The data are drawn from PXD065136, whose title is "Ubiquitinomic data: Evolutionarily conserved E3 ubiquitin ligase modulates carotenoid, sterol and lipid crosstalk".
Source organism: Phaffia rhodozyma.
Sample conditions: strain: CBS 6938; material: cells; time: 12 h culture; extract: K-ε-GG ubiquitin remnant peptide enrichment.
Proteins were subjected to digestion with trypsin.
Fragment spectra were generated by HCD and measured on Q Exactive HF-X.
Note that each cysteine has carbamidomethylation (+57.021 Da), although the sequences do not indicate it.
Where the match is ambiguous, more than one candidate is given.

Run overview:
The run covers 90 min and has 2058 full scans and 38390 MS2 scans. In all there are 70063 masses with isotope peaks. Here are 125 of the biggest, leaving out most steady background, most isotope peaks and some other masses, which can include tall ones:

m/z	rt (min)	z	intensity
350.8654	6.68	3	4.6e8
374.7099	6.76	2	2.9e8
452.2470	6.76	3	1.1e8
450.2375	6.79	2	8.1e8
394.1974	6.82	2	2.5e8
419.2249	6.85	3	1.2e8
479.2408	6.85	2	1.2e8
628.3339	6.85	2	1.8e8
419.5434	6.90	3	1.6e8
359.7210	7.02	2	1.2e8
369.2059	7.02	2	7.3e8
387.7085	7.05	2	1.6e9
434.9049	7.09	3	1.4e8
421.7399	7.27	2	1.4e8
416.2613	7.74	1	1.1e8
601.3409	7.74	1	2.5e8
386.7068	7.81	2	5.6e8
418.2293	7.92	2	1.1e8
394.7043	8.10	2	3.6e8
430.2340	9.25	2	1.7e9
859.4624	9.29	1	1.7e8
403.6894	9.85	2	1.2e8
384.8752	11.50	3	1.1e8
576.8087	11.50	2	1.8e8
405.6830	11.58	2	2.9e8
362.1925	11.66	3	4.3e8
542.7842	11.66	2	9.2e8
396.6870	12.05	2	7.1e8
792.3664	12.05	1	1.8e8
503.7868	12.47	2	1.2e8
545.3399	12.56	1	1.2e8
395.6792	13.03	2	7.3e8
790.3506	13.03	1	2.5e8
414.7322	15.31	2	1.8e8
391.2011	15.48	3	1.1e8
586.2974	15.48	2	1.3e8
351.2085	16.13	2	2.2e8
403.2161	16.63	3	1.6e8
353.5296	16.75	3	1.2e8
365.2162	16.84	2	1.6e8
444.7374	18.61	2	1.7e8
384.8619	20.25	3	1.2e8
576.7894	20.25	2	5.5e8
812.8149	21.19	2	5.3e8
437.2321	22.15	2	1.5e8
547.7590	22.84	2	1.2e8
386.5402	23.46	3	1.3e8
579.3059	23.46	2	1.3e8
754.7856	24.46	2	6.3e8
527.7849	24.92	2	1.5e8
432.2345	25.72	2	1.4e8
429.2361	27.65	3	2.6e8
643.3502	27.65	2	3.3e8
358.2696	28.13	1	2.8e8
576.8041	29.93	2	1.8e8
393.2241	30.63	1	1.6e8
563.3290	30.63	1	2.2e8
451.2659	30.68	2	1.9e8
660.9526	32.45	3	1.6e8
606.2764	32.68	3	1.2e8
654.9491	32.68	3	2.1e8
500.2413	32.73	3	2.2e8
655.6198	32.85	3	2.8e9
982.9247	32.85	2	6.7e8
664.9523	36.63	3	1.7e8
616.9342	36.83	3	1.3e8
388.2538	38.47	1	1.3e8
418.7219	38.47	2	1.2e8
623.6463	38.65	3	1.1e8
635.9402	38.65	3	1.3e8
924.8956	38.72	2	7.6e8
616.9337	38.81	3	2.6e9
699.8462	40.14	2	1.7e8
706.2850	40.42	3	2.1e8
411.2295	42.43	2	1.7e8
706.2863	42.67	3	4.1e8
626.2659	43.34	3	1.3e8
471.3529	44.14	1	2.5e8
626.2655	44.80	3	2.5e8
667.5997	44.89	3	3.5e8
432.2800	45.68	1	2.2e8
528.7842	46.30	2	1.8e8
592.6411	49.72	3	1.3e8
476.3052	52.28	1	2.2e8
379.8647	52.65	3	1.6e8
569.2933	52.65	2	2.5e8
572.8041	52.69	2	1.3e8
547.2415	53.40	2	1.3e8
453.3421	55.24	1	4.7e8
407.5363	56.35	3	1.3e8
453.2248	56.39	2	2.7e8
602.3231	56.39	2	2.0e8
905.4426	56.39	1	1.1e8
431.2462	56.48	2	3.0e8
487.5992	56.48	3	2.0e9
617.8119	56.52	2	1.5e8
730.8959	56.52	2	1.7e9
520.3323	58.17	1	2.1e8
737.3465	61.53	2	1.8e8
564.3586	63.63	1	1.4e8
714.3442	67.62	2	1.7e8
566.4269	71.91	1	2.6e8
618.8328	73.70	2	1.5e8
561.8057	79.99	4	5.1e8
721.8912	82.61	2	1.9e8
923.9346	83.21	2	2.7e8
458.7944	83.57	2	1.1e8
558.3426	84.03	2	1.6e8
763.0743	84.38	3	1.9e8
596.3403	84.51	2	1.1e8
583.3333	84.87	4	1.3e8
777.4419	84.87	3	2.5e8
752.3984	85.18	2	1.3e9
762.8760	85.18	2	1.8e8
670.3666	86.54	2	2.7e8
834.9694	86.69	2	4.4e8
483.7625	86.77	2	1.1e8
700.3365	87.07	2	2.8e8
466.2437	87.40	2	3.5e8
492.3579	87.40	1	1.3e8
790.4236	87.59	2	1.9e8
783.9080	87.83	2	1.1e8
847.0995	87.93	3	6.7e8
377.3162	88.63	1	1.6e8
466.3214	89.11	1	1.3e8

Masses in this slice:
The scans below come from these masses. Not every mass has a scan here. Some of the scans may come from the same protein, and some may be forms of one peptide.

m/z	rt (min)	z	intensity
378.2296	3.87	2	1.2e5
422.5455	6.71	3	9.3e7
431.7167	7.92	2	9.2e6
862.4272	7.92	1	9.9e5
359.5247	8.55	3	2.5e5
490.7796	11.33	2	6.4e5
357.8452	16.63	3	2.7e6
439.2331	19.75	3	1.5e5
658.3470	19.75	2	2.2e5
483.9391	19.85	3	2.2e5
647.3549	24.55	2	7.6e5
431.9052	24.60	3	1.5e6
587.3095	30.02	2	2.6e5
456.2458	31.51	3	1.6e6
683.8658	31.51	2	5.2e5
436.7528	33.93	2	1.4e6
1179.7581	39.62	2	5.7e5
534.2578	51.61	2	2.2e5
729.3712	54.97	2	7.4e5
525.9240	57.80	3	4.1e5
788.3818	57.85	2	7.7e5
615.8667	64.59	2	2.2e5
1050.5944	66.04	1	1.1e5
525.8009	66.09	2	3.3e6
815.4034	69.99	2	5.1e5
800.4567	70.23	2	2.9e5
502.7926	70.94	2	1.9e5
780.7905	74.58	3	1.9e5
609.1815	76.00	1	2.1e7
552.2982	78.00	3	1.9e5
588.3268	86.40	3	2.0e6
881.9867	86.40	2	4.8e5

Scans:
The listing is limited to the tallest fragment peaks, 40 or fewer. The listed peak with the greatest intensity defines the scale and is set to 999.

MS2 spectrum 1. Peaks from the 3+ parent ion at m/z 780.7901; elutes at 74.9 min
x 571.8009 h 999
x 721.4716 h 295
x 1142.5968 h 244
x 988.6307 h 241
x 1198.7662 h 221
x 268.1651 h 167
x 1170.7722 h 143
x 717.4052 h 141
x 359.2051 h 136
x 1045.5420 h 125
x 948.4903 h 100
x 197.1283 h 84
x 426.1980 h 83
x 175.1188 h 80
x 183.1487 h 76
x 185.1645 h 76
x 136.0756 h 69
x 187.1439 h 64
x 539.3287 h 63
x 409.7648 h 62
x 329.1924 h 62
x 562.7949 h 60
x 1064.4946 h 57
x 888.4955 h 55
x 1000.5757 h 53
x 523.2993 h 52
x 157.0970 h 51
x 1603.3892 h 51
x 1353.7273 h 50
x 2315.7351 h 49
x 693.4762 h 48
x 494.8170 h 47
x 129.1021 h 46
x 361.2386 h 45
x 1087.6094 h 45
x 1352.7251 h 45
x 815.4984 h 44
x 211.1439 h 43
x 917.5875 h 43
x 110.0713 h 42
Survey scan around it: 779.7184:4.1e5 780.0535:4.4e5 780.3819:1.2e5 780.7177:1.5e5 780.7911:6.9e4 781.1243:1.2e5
What each peak is: 175.12: y1 | 183.15: int PL-28 | 197.13: int VP | 211.14: int PL | 268.17: int PVA | 329.19: y3 | 359.21: y7(2+) | 361.24: b7(2+) | 409.76: b8(2+) | 426.20: int PPSGS | 494.82: b10(2+) | 523.30: y5 | 562.79: y12-18(2+) | 571.80: y12(2+) | 693.48: a7 | 717.41: y7 | 721.47: b7 | 917.59: b9 | 948.49: y10 | 988.63: b10 | 1045.54: y11 | 1142.60: y12 | 1170.77: a12 | 1198.77: b12 | 1352.73: y14 | 1353.73: y14 iso1
Potential peptides:
- RVVPVAVPVAPLPPSGSPPPPPGR (90%)
Source protein: MICOS complex subunit MIC60 (A0A0F7SIR0, Phaffia rhodozyma)

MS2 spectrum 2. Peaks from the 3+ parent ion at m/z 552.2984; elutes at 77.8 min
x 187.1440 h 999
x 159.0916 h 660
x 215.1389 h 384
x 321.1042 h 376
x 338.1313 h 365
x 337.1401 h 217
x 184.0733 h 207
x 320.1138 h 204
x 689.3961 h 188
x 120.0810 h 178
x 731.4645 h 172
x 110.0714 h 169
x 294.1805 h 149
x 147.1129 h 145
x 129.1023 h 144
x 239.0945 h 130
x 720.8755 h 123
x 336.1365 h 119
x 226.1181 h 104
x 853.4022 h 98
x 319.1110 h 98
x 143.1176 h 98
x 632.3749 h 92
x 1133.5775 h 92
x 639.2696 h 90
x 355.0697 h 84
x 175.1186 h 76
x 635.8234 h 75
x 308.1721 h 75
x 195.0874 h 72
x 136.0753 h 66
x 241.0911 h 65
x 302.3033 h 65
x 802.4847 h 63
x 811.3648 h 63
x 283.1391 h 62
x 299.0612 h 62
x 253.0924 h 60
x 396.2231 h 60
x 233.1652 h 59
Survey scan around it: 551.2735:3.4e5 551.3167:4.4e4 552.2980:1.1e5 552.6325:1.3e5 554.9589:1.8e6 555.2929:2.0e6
What each peak is: 110.07: immonium H | 120.08: immonium F | 129.10: y1-18 | 147.11: y1 | 187.14: a2 | 195.09: int GH | 215.14: b2 | 226.12: int PQ | 253.09: int HD | 283.14: int GPQ | 294.18: y2 | 308.17: int IGH | 396.22: int LGPQ | 632.37: y5 | 635.82: y11(2+) | 689.40: y6 | 720.88: y13(2+) | 802.48: y7 | 853.40: b8 | 1133.58: y10
Potential peptides:
- TLIGHDSELGPQIFK (99%)
Source protein: Proteasome subunit alpha type (A0A0F7SXI5, Phaffia rhodozyma)

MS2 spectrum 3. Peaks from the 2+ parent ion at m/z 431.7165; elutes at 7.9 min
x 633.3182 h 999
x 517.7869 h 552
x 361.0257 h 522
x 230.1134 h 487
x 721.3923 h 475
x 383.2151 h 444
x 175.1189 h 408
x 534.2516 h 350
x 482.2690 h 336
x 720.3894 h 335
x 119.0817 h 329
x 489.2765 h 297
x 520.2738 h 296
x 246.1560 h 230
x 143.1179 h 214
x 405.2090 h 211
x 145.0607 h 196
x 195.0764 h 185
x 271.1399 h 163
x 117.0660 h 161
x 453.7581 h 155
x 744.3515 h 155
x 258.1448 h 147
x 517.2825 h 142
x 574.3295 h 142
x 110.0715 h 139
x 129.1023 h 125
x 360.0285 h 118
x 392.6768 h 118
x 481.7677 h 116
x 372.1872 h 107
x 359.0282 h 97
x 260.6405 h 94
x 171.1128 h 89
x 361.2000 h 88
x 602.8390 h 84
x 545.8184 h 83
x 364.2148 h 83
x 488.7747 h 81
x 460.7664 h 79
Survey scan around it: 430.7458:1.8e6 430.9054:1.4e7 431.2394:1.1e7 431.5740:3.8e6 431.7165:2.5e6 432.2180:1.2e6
What each peak is: 175.12: y1 | 230.11: b2 | 372.19: y6-18(2+) | 405.21: y3 | 534.25: y4 | 633.32: y5 | 744.35: y6-17
Potential peptides:
- TQVETER (98%)
Source protein: MICOS complex subunit MIC60 (A0A0F7SIR0, Phaffia rhodozyma)

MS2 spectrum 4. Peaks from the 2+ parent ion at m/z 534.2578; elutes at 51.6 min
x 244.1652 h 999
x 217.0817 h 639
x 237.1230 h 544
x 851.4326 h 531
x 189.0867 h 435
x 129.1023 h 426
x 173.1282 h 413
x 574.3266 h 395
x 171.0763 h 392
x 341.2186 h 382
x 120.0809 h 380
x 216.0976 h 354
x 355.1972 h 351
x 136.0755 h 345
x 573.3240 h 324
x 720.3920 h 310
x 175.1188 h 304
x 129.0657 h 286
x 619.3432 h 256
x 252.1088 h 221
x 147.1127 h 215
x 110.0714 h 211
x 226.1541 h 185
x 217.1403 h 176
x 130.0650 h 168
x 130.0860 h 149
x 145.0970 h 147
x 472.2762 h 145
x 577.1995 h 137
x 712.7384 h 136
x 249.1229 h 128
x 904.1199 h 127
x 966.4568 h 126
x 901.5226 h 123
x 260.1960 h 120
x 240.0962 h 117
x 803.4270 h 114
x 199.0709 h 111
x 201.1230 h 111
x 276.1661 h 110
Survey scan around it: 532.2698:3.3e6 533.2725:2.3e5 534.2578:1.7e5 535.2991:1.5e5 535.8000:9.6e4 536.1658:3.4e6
What each peak is: 120.08: immonium F | 129.10: y1-18 | 130.09: y1-17 | 147.11: y1 | 189.09: a2 | 199.07: b2-18 | 217.08: b2 | 226.15: y2-18 | 244.17: y2 | 249.12: int TF | 355.20: y3-18 | 472.28: y4 | 619.34: y5 | 720.39: y6 | 851.43: y7 | 966.46: y8
Potential peptides:
- TDMTFVEPK (99%)
Source protein: GTPase-activating protein VRP (A0A0F7SRP5, Phaffia rhodozyma)

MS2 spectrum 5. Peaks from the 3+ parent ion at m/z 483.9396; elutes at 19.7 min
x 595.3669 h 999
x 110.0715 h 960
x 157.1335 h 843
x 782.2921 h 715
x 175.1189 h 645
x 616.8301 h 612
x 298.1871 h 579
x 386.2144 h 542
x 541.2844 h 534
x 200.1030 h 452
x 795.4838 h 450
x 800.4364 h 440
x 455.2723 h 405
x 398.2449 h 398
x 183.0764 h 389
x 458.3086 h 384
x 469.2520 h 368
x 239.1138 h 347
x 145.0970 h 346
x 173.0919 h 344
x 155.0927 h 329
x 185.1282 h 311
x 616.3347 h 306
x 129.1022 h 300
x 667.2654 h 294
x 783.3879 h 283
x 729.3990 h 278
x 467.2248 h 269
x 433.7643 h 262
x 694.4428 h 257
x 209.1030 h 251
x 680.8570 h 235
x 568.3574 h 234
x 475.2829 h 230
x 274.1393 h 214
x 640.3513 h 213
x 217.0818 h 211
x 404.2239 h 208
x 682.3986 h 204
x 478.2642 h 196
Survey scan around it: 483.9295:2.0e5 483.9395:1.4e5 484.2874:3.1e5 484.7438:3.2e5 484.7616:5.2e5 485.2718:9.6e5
What each peak is: 110.07: immonium H | 175.12: y1 | 386.21: y3-18 | 404.22: y3 | 455.27: b4 | 478.26: p-17(3+) | 541.28: y4 | 568.36: b5 | 640.35: y5 | 682.40: b6
Potential peptides:
- RLANINQVHTQR (99%)
Source protein: Proteasome subunit alpha type (A0A0F7SXI5, Phaffia rhodozyma)
Likely also present: TATVHAVIR/2 at m/z 484.29, with 173.09: b2 | 274.14: b3 | 458.31: y4 | 595.37: y5 | 795.48: y7

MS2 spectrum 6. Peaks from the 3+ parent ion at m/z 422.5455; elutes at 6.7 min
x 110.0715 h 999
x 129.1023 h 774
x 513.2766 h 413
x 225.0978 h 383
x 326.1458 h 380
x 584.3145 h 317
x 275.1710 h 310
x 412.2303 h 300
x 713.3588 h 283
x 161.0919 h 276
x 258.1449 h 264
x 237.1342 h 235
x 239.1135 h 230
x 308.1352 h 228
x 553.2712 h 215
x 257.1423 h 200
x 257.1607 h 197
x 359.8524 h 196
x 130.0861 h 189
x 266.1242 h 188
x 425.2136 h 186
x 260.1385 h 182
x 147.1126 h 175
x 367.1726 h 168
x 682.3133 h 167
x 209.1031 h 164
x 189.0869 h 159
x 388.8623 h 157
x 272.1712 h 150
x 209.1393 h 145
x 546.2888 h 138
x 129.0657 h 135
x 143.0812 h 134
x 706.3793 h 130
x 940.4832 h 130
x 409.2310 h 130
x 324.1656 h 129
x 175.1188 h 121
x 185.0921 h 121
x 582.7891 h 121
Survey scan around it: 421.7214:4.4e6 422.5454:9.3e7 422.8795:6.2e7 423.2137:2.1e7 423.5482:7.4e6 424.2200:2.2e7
What each peak is: 110.07: immonium H | 129.10: y1-18 | 130.09: y1-17 | 147.11: y1 | 161.09: a2 | 189.09: b2 | 209.14: int HV-28 | 225.10: int SH | 237.13: int HV | 239.11: int TH | 257.14: y4(2+) | 257.16: y2-18 | 258.14: y2-17 | 266.12: int HQ | 275.17: y2 | 308.14: b3-18 | 324.17: int SHV | 326.15: b3 | 359.85: y9(3+) | 367.17: int THQ | 388.86: y10(3+) | 412.23: y3 | 425.21: b4 | 513.28: y4 | 553.27: b5 | 582.79: y10(2+) | 584.31: y5 | 682.31: b6 | 713.36: y6 | 940.48: y8
Potential peptides:
- TSHVQEATHQK (99%)
Source protein: MICOS complex subunit MIC60 (A0A0F7SIR0, Phaffia rhodozyma)

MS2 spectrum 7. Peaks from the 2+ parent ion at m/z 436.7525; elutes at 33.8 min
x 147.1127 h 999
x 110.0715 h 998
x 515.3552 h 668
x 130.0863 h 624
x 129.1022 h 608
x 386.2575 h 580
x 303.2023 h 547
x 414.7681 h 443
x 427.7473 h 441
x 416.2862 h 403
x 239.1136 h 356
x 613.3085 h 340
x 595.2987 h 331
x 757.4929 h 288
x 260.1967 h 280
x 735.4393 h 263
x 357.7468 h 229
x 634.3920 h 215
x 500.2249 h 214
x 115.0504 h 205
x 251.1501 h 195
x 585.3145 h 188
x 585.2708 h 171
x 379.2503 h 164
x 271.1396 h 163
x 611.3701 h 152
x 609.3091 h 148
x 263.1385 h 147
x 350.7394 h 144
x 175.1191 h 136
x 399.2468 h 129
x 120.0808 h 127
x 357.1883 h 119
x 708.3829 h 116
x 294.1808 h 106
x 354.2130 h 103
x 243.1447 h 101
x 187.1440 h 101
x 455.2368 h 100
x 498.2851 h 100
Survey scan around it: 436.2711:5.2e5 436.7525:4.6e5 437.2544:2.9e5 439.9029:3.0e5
What each peak is: 110.07: immonium H | 115.05: int GG | 120.08: immonium F | 129.10: y1-18 | 130.09: y1-17 | 147.11: y1 | 239.11: b2 | 260.20: y2 | 427.75: p-18(2+) | 500.22: b5 | 585.31: a6 | 595.30: b6-18 | 613.31: b6 | 634.39: y6 | 708.38: b7-18 | 735.44: y7
Potential peptides:
- HTFGGIIK (99%)
Source protein: TPR-containing nuclear phosphoprotein that regulates K( ) uptake (A0A0F7SEY4, Phaffia rhodozyma)

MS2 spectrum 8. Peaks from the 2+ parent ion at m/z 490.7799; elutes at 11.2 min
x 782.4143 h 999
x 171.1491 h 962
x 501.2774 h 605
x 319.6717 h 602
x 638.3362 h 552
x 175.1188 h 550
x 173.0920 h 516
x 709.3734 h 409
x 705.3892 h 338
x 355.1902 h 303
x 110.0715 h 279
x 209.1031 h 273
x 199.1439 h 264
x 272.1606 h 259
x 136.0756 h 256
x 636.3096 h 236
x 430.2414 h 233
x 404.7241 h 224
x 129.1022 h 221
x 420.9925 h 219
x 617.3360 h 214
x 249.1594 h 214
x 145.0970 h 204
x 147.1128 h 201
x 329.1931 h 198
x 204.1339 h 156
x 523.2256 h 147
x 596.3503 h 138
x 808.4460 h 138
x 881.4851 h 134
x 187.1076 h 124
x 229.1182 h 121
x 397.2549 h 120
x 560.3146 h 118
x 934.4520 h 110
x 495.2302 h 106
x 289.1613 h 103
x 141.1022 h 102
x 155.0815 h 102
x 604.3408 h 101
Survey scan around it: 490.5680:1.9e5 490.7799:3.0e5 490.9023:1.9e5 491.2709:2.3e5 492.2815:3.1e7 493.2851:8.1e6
What each peak is: 110.07: immonium H | 129.10: y1-18 | 147.11: y1 | 171.15: a2 | 199.14: b2 | 397.25: y3 | 596.35: y5 | 782.41: y7 | 881.49: y8
Potential peptides:
- VVGEAQHIK (99%)
Source protein: MICOS complex subunit MIC60 (A0A0F7SIR0, Phaffia rhodozyma)

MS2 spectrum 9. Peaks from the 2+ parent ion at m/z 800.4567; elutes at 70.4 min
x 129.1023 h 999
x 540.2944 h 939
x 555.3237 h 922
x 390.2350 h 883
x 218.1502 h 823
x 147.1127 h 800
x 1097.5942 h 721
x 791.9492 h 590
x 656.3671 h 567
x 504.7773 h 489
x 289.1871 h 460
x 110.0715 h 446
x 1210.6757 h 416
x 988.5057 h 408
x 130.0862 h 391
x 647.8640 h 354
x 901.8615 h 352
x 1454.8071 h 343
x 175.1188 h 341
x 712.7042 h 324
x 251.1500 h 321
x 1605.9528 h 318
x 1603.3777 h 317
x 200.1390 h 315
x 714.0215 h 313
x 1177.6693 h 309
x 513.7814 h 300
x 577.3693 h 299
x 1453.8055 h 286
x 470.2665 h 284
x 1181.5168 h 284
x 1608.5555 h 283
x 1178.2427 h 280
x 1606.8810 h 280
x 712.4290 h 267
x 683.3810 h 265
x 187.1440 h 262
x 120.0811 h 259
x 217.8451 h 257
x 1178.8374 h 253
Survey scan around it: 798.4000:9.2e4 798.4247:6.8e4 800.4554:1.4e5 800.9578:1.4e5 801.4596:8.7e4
What each peak is: 129.10: y1-18 | 130.09: y1-17 | 147.11: y1 | 200.14: y2-18 | 218.15: y2 | 289.19: y3 | 390.24: y4 | 470.27: b9(2+) | 504.78: b10-18(2+) | 513.78: b10(2+) | 540.29: b11-18(2+) | 555.32: b5 | 656.37: b13(2+) | 791.95: p-17(2+) | 1097.59: b11 | 1210.68: b12 | 1453.81: b15 | 1454.81: b15 iso1
Potential peptides:
- RGEIVPSSLSAITAAK (99%)
Source protein: Probable electron transfer flavoprotein subunit alpha (A0A0F7SQY0, Phaffia rhodozyma)

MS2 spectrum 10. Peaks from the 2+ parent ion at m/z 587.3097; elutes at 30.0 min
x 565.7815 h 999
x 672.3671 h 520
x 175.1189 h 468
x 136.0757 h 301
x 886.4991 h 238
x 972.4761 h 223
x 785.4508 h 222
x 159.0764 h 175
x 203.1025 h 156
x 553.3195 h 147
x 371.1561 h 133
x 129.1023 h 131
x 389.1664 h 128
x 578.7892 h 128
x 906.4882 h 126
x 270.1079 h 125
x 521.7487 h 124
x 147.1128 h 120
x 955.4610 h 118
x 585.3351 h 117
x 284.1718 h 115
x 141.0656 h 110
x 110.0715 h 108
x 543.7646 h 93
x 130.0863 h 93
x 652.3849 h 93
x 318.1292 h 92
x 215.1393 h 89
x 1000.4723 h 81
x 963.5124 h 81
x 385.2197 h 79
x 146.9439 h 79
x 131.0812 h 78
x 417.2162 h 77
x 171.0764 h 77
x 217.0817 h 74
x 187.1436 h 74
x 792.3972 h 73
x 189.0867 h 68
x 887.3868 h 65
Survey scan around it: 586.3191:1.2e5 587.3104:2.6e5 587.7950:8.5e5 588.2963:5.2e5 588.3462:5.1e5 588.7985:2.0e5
What each peak is: 110.07: immonium H | 129.10: y1-18 | 130.09: y1-17 | 131.08: a2 | 141.07: b2-18 | 147.11: y1 | 159.08: b2 | 270.11: b3-18 | 284.17: y2 | 318.13: int SET | 371.16: b4-18 | 385.22: y3 | 389.17: b4 | 585.34: y5 | 672.37: y6 | 785.45: y7 | 886.50: y8
Potential peptides:
- ASETISSLTHK (99%)
Source protein: MICOS complex subunit MIC60 (A0A0F7SIR0, Phaffia rhodozyma)

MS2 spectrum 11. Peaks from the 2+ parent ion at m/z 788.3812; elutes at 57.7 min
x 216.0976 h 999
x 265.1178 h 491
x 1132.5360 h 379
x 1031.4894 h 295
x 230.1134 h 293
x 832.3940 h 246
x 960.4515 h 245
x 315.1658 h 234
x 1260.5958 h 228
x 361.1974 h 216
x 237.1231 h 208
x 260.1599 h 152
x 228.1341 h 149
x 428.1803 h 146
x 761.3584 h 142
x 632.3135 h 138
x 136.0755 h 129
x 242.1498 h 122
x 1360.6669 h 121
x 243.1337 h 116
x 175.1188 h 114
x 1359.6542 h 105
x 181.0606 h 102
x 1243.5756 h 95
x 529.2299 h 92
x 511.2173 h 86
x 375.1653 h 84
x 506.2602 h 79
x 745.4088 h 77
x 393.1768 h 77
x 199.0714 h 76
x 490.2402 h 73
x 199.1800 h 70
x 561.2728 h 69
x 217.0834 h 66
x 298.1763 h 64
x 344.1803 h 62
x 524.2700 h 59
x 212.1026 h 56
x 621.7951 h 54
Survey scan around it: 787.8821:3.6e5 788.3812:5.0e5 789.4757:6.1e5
What each peak is: 175.12: y1 | 199.07: b2-17 | 212.10: int QT-18 | 216.10: b2 | 228.13: int QV | 230.11: int QT | 315.17: b3 | 361.20: y2 | 490.24: y3 | 561.27: y4 | 621.80: y11-18(2+) | 632.31: y5 | 761.36: y6 | 832.39: y7 | 960.45: y8 | 1031.49: y9 | 1132.54: y10 | 1243.58: y11-17 | 1260.60: y11 | 1359.65: y12 | 1360.67: y12 iso1
Potential peptides:
- SQVQTAQAEAAEWR isolated at M+1 (99%)
Source protein: Proteasome subunit alpha type (A0A0F7SXI5, Phaffia rhodozyma)

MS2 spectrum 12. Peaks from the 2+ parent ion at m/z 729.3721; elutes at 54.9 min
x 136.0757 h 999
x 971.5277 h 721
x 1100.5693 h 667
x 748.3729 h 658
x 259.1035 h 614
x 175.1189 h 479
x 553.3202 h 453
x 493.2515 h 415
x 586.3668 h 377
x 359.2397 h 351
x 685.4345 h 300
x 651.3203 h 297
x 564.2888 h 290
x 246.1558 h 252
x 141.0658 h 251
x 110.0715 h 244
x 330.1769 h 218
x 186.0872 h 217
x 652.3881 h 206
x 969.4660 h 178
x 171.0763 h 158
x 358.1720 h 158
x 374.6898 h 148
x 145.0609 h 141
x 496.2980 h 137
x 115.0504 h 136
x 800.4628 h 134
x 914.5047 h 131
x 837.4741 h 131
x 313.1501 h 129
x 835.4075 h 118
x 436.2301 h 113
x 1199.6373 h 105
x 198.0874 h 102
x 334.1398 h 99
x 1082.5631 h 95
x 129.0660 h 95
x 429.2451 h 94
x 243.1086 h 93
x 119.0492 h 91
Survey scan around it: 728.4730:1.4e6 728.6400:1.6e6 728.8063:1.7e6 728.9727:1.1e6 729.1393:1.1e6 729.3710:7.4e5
What each peak is: 129.07: int GA | 145.06: b2 | 175.12: y1 | 246.16: y2 | 259.10: b3 | 330.18: a4 | 358.17: b4 | 359.24: y3 | 586.37: y6 | 685.43: y7 | 800.46: y8 | 914.50: y9 | 971.53: y10 | 1082.56: y11-18 | 1100.57: y11 | 1199.64: y12
Potential peptides:
- SGNVEGNDVGAVLAR (99%)
Source protein: MICOS complex subunit MIC60 (A0A0F7SIR0, Phaffia rhodozyma)

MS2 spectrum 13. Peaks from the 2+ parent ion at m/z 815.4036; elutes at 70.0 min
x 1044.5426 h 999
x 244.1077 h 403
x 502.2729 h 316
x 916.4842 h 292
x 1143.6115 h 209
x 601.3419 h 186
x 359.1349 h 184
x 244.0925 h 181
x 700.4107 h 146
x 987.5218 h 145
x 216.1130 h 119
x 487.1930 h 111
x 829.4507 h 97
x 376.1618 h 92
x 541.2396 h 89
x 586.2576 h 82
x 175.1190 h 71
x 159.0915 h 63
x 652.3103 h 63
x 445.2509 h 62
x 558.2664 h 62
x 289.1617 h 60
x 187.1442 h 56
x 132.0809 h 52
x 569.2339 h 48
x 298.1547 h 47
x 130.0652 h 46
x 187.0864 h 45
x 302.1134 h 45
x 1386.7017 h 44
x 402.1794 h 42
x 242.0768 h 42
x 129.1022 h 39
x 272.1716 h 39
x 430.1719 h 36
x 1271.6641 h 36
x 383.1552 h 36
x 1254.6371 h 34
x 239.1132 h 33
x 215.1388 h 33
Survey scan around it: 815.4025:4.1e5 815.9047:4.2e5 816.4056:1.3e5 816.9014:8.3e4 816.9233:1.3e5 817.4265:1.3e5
What each peak is: 159.09: immonium W | 175.12: y1 | 216.11: a2 | 244.09: int DQ | 244.11: b2 | 289.16: y2 | 302.11: int WD | 359.13: b3 | 430.17: int WDQ | 445.25: y4 | 487.19: b4 | 502.27: y5 | 558.27: a5 | 569.23: b5-17 | 586.26: b5 | 601.34: y6 | 700.41: y7 | 829.45: y8 | 916.48: y9 | 987.52: y10 | 1044.54: y11 | 1143.61: y12 | 1254.64: y13-17 | 1271.66: y13 | 1386.70: y14
Potential peptides:
- GWDQVGASEVVGGVNR (99%)
Source protein: MICOS complex subunit MIC60 (A0A0F7SIR0, Phaffia rhodozyma)

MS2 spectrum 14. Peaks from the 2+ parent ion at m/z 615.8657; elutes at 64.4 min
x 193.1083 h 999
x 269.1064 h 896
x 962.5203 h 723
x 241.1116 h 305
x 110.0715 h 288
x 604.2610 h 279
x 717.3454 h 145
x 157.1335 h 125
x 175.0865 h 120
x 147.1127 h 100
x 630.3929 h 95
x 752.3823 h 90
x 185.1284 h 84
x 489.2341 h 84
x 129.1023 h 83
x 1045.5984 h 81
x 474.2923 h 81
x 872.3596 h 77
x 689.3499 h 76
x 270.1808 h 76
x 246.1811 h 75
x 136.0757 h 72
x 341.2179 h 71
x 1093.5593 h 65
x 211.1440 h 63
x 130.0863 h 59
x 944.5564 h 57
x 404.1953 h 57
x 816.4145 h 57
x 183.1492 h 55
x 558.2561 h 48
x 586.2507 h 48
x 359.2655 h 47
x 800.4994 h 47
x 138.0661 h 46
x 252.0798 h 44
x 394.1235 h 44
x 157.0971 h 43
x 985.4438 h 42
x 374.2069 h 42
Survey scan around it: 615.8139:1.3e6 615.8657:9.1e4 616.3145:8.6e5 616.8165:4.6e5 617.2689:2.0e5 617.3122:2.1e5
What each peak is: 157.13: a2 | 185.13: b2 | 630.39: y6 | 800.50: y8 | 944.56: y10 | 1045.60: y11
Potential peptides:
- AITGSGITAVAIR isolated at M+1 (80%)
Source protein: Proteasome subunit alpha type (A0A0F7SXI5, Phaffia rhodozyma), if the peptide is right

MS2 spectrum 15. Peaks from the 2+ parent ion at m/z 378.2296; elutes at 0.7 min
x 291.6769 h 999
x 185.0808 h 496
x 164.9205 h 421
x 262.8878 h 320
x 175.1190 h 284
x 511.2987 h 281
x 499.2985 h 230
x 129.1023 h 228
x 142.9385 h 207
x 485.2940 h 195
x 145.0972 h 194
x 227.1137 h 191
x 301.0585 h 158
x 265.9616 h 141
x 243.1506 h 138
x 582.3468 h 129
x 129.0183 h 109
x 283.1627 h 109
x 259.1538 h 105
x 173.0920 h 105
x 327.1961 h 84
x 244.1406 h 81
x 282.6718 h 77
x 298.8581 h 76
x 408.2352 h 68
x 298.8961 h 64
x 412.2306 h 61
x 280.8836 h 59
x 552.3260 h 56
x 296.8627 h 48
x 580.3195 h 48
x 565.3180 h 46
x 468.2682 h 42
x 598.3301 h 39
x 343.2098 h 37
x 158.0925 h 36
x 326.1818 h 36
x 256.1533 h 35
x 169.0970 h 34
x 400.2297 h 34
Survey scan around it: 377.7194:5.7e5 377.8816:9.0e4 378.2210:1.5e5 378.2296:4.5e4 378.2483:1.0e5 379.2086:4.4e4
What each peak is: no ion series assigned
Potential peptides: no reliable match

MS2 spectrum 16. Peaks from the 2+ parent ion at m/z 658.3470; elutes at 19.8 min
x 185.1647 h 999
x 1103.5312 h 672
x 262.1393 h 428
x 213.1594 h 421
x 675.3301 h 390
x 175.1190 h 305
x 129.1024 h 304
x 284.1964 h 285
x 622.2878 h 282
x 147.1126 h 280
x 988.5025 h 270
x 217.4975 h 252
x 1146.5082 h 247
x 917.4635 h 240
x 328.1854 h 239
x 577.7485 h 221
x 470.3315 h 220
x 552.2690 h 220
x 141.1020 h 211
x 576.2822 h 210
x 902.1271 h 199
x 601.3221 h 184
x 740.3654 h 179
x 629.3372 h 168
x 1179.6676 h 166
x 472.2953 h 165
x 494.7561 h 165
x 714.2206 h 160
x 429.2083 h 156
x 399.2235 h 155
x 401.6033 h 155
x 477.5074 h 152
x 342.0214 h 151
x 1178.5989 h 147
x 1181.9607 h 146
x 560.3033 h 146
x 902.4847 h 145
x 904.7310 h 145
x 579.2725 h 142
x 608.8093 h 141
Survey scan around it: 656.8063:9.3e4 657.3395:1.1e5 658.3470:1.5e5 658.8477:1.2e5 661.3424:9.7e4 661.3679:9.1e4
What each peak is: 129.10: y1-18 | 147.11: y1 | 185.16: a2 | 213.16: b2 | 262.14: y2 | 328.19: b3 | 399.22: b4 | 429.21: int DAK(gg) | 494.76: y8(2+) | 552.27: y9(2+) | 560.30: y5 | 576.28: b10-18(2+) | 608.81: y10(2+) | 675.33: y6 | 917.46: y7 | 988.50: y8 | 1103.53: y9
Potential peptides:
- VLDAK(gg)DQAVDK (99%)
Source protein: MICOS complex subunit MIC60 (A0A0F7SIR0, Phaffia rhodozyma)

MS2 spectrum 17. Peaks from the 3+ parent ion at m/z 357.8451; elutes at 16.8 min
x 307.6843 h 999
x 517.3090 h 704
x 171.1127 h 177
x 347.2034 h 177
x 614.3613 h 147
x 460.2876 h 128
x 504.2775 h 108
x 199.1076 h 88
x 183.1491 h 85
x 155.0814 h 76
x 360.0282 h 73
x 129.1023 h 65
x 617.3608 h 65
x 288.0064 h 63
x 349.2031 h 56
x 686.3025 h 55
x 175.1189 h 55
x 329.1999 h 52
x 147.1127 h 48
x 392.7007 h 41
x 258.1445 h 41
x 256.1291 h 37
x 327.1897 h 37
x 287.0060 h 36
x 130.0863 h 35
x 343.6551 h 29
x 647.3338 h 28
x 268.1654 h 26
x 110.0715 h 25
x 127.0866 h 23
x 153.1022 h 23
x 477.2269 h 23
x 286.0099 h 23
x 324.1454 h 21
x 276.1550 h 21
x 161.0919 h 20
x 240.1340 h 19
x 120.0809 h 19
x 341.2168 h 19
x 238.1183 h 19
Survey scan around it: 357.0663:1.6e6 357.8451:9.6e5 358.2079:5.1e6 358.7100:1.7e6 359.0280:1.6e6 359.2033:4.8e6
What each peak is: 110.07: immonium H | 129.10: y1-18 | 130.09: y1-17 | 147.11: y1 | 258.14: y2-18 | 276.16: y2 | 392.70: y7(2+) | 477.23: y8-17(2+) | 647.33: y6
Potential peptides:
- TWHGNSIEK (90%)
Source protein: TPR-containing nuclear phosphoprotein that regulates K( ) uptake (A0A0F7SEY4, Phaffia rhodozyma)
Likely also present: TPGLATR/2 at m/z 358.21, with 175.12: y1 | 199.11: b2 | 256.13: b3 | 347.20: y3 | 460.29: y4 | 517.31: y5 | 614.36: y6

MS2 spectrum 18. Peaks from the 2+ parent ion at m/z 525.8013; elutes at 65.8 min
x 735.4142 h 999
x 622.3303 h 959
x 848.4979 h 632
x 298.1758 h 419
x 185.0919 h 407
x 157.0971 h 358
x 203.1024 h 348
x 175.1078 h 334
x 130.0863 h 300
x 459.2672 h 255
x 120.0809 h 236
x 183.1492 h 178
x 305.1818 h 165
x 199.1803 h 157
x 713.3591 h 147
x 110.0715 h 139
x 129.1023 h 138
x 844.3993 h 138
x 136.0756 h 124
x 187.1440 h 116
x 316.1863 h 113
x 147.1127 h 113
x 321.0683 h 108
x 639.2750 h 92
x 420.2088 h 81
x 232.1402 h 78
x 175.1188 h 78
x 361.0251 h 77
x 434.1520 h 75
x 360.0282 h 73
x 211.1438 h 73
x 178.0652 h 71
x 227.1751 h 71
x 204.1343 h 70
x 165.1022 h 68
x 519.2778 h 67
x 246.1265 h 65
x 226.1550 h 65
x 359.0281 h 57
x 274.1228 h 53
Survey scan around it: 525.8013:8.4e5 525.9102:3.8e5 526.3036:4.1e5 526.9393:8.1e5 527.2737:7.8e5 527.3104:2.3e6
What each peak is: 136.08: immonium Y | 175.11: a2 | 175.12: y1 | 185.09: b2-18 | 199.18: int IL-28 | 203.10: b2 | 227.18: int IL | 232.14: y2 | 298.18: b3-18 | 316.19: b3 | 459.27: y4 | 622.33: y5 | 735.41: y6 | 848.50: y7
Potential peptides:
- TTILYNLGR (99%)
Source protein: TPR-containing nuclear phosphoprotein that regulates K( ) uptake (A0A0F7SEY4, Phaffia rhodozyma)
Likely also present: SPICCIMGHVDTGK/3 at m/z 525.58, with 147.11: y1 | 204.13: y2 | 305.18: y3 | 420.21: y4 | 519.28: y5 | 713.36: y7 | 844.40: y8

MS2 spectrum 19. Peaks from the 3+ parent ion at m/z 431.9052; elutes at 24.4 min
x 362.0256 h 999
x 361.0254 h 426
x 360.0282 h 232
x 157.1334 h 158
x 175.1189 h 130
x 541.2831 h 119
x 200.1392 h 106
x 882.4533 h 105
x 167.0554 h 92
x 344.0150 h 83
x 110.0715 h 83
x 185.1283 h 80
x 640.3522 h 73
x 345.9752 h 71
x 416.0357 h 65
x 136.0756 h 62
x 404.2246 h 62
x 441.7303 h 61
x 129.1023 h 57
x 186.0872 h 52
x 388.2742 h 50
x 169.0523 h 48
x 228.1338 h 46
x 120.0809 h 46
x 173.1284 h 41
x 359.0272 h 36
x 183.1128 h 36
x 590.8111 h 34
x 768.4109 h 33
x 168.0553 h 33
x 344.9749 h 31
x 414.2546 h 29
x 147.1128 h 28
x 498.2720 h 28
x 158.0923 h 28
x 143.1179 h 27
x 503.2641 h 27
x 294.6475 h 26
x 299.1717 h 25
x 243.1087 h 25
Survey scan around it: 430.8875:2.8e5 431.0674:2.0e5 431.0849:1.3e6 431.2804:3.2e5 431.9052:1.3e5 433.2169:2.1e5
Compared with scan 5, the neutral mass is about 156.10 Da lighter. Recurring here: scan 5's y1, y3, y4 and y5. Shifted by that mass: that scan's b4 to 299.17 (b3 here).
What each peak is: 110.07: immonium H | 157.13: a2 | 158.09: y1-17 | 175.12: y1 | 185.13: b2 | 299.17: b3 | 404.22: y3 | 441.73: y7(2+) | 498.27: y8(2+) | 541.28: y4 | 590.81: y10(2+) | 640.35: y5 | 768.41: y6 | 882.45: y7
Potential peptides:
- LANINQVHTQR (99%)
Source protein: Proteasome subunit alpha type (A0A0F7SXI5, Phaffia rhodozyma)

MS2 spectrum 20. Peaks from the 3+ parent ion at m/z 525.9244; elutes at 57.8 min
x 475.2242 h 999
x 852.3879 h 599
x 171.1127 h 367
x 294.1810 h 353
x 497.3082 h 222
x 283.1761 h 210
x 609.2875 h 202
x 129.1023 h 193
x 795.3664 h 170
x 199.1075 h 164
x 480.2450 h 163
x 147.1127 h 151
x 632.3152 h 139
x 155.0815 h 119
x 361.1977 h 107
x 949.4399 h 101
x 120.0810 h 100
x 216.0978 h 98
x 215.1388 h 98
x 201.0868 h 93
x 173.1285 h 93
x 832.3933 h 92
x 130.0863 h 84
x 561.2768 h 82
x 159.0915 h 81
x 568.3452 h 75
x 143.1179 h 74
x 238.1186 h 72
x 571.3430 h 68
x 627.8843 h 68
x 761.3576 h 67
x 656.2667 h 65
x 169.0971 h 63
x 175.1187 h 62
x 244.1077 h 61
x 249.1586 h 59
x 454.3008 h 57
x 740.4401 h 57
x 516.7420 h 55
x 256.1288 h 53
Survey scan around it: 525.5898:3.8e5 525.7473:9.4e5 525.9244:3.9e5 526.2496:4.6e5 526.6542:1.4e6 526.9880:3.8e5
What each peak is: 159.09: immonium W | 175.12: y1 | 216.10: b2 | 361.20: y2 | 561.28: y4 | 632.32: y5 | 761.36: y6 | 832.39: y7
Potential peptides:
- SQVQTAQAEAAEWR isolated at M+1 (90%)
Source protein: Proteasome subunit alpha type (A0A0F7SXI5, Phaffia rhodozyma)

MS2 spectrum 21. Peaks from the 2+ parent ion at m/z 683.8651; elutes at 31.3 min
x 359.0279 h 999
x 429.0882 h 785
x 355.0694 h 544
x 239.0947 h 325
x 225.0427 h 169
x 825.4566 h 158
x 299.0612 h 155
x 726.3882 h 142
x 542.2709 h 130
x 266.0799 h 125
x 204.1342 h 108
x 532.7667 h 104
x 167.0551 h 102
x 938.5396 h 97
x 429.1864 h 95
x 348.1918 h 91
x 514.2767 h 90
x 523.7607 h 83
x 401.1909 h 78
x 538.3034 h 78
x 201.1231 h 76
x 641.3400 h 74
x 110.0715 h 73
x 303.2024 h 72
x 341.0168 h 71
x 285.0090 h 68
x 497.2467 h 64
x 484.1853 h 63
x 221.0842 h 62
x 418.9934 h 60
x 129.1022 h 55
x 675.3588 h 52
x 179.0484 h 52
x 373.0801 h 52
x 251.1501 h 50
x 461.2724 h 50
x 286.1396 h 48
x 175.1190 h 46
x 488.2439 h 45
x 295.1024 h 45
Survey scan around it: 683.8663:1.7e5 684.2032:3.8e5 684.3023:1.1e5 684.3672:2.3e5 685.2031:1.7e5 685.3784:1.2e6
What each peak is: 110.07: immonium H | 129.10: y1-18 | 204.13: y2 | 303.20: y3 | 401.19: a4 | 429.19: b4 | 461.27: y5 | 488.24: b10-18(2+) | 497.25: b10(2+) | 514.28: a5 | 523.76: b11-18(2+) | 532.77: b11(2+) | 538.30: y11(2+) | 542.27: b5 | 641.34: b6 | 726.39: y8 | 825.46: y9 | 938.54: y10
Potential peptides:
- GFSHLVGAHSAVGK (99%)
Source protein: Probable electron transfer flavoprotein subunit alpha (A0A0F7SQY0, Phaffia rhodozyma)

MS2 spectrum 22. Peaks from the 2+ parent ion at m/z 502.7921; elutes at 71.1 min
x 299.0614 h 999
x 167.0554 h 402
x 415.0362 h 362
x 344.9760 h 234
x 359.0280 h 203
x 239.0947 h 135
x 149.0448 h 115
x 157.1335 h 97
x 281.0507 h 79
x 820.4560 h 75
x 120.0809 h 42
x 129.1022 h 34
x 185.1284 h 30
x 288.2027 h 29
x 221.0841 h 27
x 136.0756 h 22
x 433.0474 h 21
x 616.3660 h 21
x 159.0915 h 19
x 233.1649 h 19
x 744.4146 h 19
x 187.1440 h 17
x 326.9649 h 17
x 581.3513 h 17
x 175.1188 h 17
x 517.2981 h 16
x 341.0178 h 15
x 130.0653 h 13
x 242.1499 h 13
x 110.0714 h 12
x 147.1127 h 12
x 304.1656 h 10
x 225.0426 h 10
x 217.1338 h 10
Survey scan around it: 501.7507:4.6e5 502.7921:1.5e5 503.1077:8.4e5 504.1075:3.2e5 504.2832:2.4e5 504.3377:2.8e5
What each peak is: 120.08: immonium F | 129.10: y1-18 | 147.11: y1 | 157.13: a2 | 185.13: b2 | 242.15: b3 | 517.30: y4 | 616.37: y5 | 820.46: y7
Potential peptides:
- ALGFVEQLK (90%)
Source protein: MICOS complex subunit MIC60 (A0A0F7SIR0, Phaffia rhodozyma)

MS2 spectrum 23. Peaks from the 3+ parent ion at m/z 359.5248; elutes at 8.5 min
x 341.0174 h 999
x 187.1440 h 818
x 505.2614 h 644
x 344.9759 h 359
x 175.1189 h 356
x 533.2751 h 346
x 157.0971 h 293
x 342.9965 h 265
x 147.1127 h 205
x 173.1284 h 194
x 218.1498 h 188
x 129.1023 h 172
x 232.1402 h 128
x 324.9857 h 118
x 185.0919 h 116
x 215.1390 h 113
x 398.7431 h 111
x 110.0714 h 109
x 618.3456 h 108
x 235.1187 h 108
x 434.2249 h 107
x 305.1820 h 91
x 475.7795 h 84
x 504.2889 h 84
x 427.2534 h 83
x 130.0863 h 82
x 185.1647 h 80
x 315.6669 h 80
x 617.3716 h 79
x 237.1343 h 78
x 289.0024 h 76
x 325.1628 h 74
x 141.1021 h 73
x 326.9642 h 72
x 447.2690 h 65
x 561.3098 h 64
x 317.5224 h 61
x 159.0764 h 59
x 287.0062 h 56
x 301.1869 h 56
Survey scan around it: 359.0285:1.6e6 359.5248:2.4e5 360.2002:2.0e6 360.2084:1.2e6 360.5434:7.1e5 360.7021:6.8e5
What each peak is: 110.07: immonium H | 173.13: a2 | 175.12: y1 | 301.19: a3 | 325.16: y5(2+)
Potential peptides:
- SLQVHEAHR (25%)
- NSPRM(ox)LDVK isolated at M+1 (10%)
The fragments do not clearly separate these candidates.
Source protein: Cyp53C10 (CYP53C10, A0A221SAF8, Phaffia rhodozyma), if the peptide is right

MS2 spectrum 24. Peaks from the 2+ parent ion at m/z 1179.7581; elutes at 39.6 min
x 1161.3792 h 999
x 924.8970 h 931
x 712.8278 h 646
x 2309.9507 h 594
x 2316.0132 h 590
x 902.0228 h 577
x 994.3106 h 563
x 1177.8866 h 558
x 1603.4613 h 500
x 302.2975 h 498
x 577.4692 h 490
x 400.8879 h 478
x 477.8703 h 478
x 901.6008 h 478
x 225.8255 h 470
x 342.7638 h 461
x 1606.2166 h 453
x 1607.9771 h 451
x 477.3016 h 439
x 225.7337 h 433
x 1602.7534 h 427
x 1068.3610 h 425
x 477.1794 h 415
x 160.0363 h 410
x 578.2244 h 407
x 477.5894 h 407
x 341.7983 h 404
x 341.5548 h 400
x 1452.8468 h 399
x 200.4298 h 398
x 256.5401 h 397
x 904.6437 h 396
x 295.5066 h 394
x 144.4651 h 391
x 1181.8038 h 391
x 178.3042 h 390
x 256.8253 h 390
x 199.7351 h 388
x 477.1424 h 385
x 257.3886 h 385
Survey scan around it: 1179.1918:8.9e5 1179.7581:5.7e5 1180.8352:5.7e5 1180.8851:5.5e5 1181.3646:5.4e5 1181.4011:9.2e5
What each peak is: no ion series assigned
Potential peptides: unassigned

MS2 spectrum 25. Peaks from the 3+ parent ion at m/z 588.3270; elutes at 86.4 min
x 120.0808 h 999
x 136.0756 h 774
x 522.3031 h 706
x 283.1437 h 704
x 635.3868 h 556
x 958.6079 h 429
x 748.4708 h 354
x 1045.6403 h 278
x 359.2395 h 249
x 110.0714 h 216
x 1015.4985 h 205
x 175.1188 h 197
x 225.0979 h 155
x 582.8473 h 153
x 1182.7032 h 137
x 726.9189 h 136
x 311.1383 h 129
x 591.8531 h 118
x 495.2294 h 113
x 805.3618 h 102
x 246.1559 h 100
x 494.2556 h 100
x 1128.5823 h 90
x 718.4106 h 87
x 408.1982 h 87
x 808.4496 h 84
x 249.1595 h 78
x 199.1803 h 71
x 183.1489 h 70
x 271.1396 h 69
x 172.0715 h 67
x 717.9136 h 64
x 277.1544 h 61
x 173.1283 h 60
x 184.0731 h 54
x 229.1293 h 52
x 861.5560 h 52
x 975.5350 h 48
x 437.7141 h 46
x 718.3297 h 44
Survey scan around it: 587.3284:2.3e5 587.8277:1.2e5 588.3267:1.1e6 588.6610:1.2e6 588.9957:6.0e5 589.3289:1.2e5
What each peak is: 110.07: immonium H | 120.08: immonium F | 136.08: immonium Y | 172.07: int NG | 175.12: y1 | 225.10: int HS | 229.13: y2-17 | 246.16: y2 | 249.16: int LY-28 | 271.14: int NGV | 277.15: int LY | 283.14: a2 | 311.14: b2 | 359.24: y3 | 408.20: int NGVH | 522.30: y4 | 582.85: y10-18(2+) | 591.85: y10(2+) | 635.39: y5 | 717.91: y13-18(2+) | 718.33: b6 | 718.41: y13-17(2+) | 726.92: y13(2+) | 748.47: y6 | 805.36: b7 | 808.45: y14(2+) | 861.56: y7 | 958.61: y8 | 1015.50: b9 | 1045.64: y9 | 1128.58: b10 | 1182.70: y10
Potential peptides:
- FYNGVHSPILLYLAR (99%)
Source protein: TPR-containing nuclear phosphoprotein that regulates K( ) uptake (A0A0F7SEY4, Phaffia rhodozyma)

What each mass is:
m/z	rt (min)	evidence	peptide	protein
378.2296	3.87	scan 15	unknown	-
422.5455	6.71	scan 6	TSHVQEATHQK	MICOS complex subunit MIC60 (A0A0F7SIR0)
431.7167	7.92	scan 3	TQVETER	MICOS complex subunit MIC60 (A0A0F7SIR0)
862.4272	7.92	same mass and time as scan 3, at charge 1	TQVETER	MICOS complex subunit MIC60 (A0A0F7SIR0)
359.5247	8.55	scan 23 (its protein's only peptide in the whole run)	SLQVHEAHR (only a guess)	CYP53C10, if the peptide is right (rests on one peptide)
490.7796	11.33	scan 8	VVGEAQHIK	MICOS complex subunit MIC60 (A0A0F7SIR0)
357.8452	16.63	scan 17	TWHGNSIEK	TPR-containing nuclear phosphoprotein that regulates K( ) uptake (A0A0F7SEY4)
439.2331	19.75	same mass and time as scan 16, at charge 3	VLDAK(gg)DQAVDK	MICOS complex subunit MIC60 (A0A0F7SIR0)
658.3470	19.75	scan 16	VLDAK(gg)DQAVDK	MICOS complex subunit MIC60 (A0A0F7SIR0)
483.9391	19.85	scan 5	RLANINQVHTQR	Proteasome subunit alpha type (A0A0F7SXI5)
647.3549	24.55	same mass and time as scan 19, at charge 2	LANINQVHTQR	Proteasome subunit alpha type (A0A0F7SXI5)
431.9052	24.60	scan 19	LANINQVHTQR	Proteasome subunit alpha type (A0A0F7SXI5)
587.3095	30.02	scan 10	ASETISSLTHK	MICOS complex subunit MIC60 (A0A0F7SIR0)
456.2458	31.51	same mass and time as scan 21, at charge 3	GFSHLVGAHSAVGK	Probable electron transfer flavoprotein subunit alpha (A0A0F7SQY0)
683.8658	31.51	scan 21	GFSHLVGAHSAVGK	Probable electron transfer flavoprotein subunit alpha (A0A0F7SQY0)
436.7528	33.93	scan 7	HTFGGIIK	TPR-containing nuclear phosphoprotein that regulates K( ) uptake (A0A0F7SEY4)
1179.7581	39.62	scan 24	unknown	-
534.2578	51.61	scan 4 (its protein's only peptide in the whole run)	TDMTFVEPK	GTPase-activating protein VRP (A0A0F7SRP5) (rests on one peptide)
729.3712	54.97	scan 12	SGNVEGNDVGAVLAR	MICOS complex subunit MIC60 (A0A0F7SIR0)
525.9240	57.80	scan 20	SQVQTAQAEAAEWR isolated at M+1	Proteasome subunit alpha type (A0A0F7SXI5)
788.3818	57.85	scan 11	SQVQTAQAEAAEWR isolated at M+1	Proteasome subunit alpha type (A0A0F7SXI5)
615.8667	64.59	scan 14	AITGSGITAVAIR isolated at M+1 (uncertain)	Proteasome subunit alpha type (A0A0F7SXI5), if the peptide is right
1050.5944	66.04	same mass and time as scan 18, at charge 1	TTILYNLGR	TPR-containing nuclear phosphoprotein that regulates K( ) uptake (A0A0F7SEY4)
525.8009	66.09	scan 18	TTILYNLGR	TPR-containing nuclear phosphoprotein that regulates K( ) uptake (A0A0F7SEY4)
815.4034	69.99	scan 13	GWDQVGASEVVGGVNR	MICOS complex subunit MIC60 (A0A0F7SIR0)
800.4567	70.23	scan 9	RGEIVPSSLSAITAAK	Probable electron transfer flavoprotein subunit alpha (A0A0F7SQY0)
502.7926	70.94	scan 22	ALGFVEQLK	MICOS complex subunit MIC60 (A0A0F7SIR0)
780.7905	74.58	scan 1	RVVPVAVPVAPLPPSGSPPPPPGR	MICOS complex subunit MIC60 (A0A0F7SIR0)
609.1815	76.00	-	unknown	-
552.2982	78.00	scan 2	TLIGHDSELGPQIFK	Proteasome subunit alpha type (A0A0F7SXI5)
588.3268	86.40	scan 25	FYNGVHSPILLYLAR	TPR-containing nuclear phosphoprotein that regulates K( ) uptake (A0A0F7SEY4)
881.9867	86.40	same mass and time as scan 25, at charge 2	FYNGVHSPILLYLAR	TPR-containing nuclear phosphoprotein that regulates K( ) uptake (A0A0F7SEY4)

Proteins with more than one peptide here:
- Scans 1, 3, 6, 8, 10, 12, 13, 16 and 22: 9 peptides of MICOS complex subunit MIC60 (A0A0F7SIR0, Phaffia rhodozyma). These scans cover residues 52-75, 133-148, 196-206, 244-254, 284-292, 310-320, 375-383, 717-723 and 863-877 of its 938 residues.
- Scans 2, 5, 11, 19 and 20: 4 peptides of Proteasome subunit alpha type (A0A0F7SXI5, Phaffia rhodozyma). These scans cover residues 86-99, 114-125 and 136-150 of its 269 residues. Scan 14 may belong here too.
- Scans 7, 17, 18 and 25: 4 peptides of TPR-containing nuclear phosphoprotein that regulates K( ) uptake (A0A0F7SEY4, Phaffia rhodozyma). These scans cover residues 402-409, 479-487, 551-559 and 798-812 of its 1113 residues.
- Scans 9 and 21: 2 peptides of Probable electron transfer flavoprotein subunit alpha (A0A0F7SQY0, Phaffia rhodozyma). These scans cover residues 40-55 and 116-129 of its 351 residues.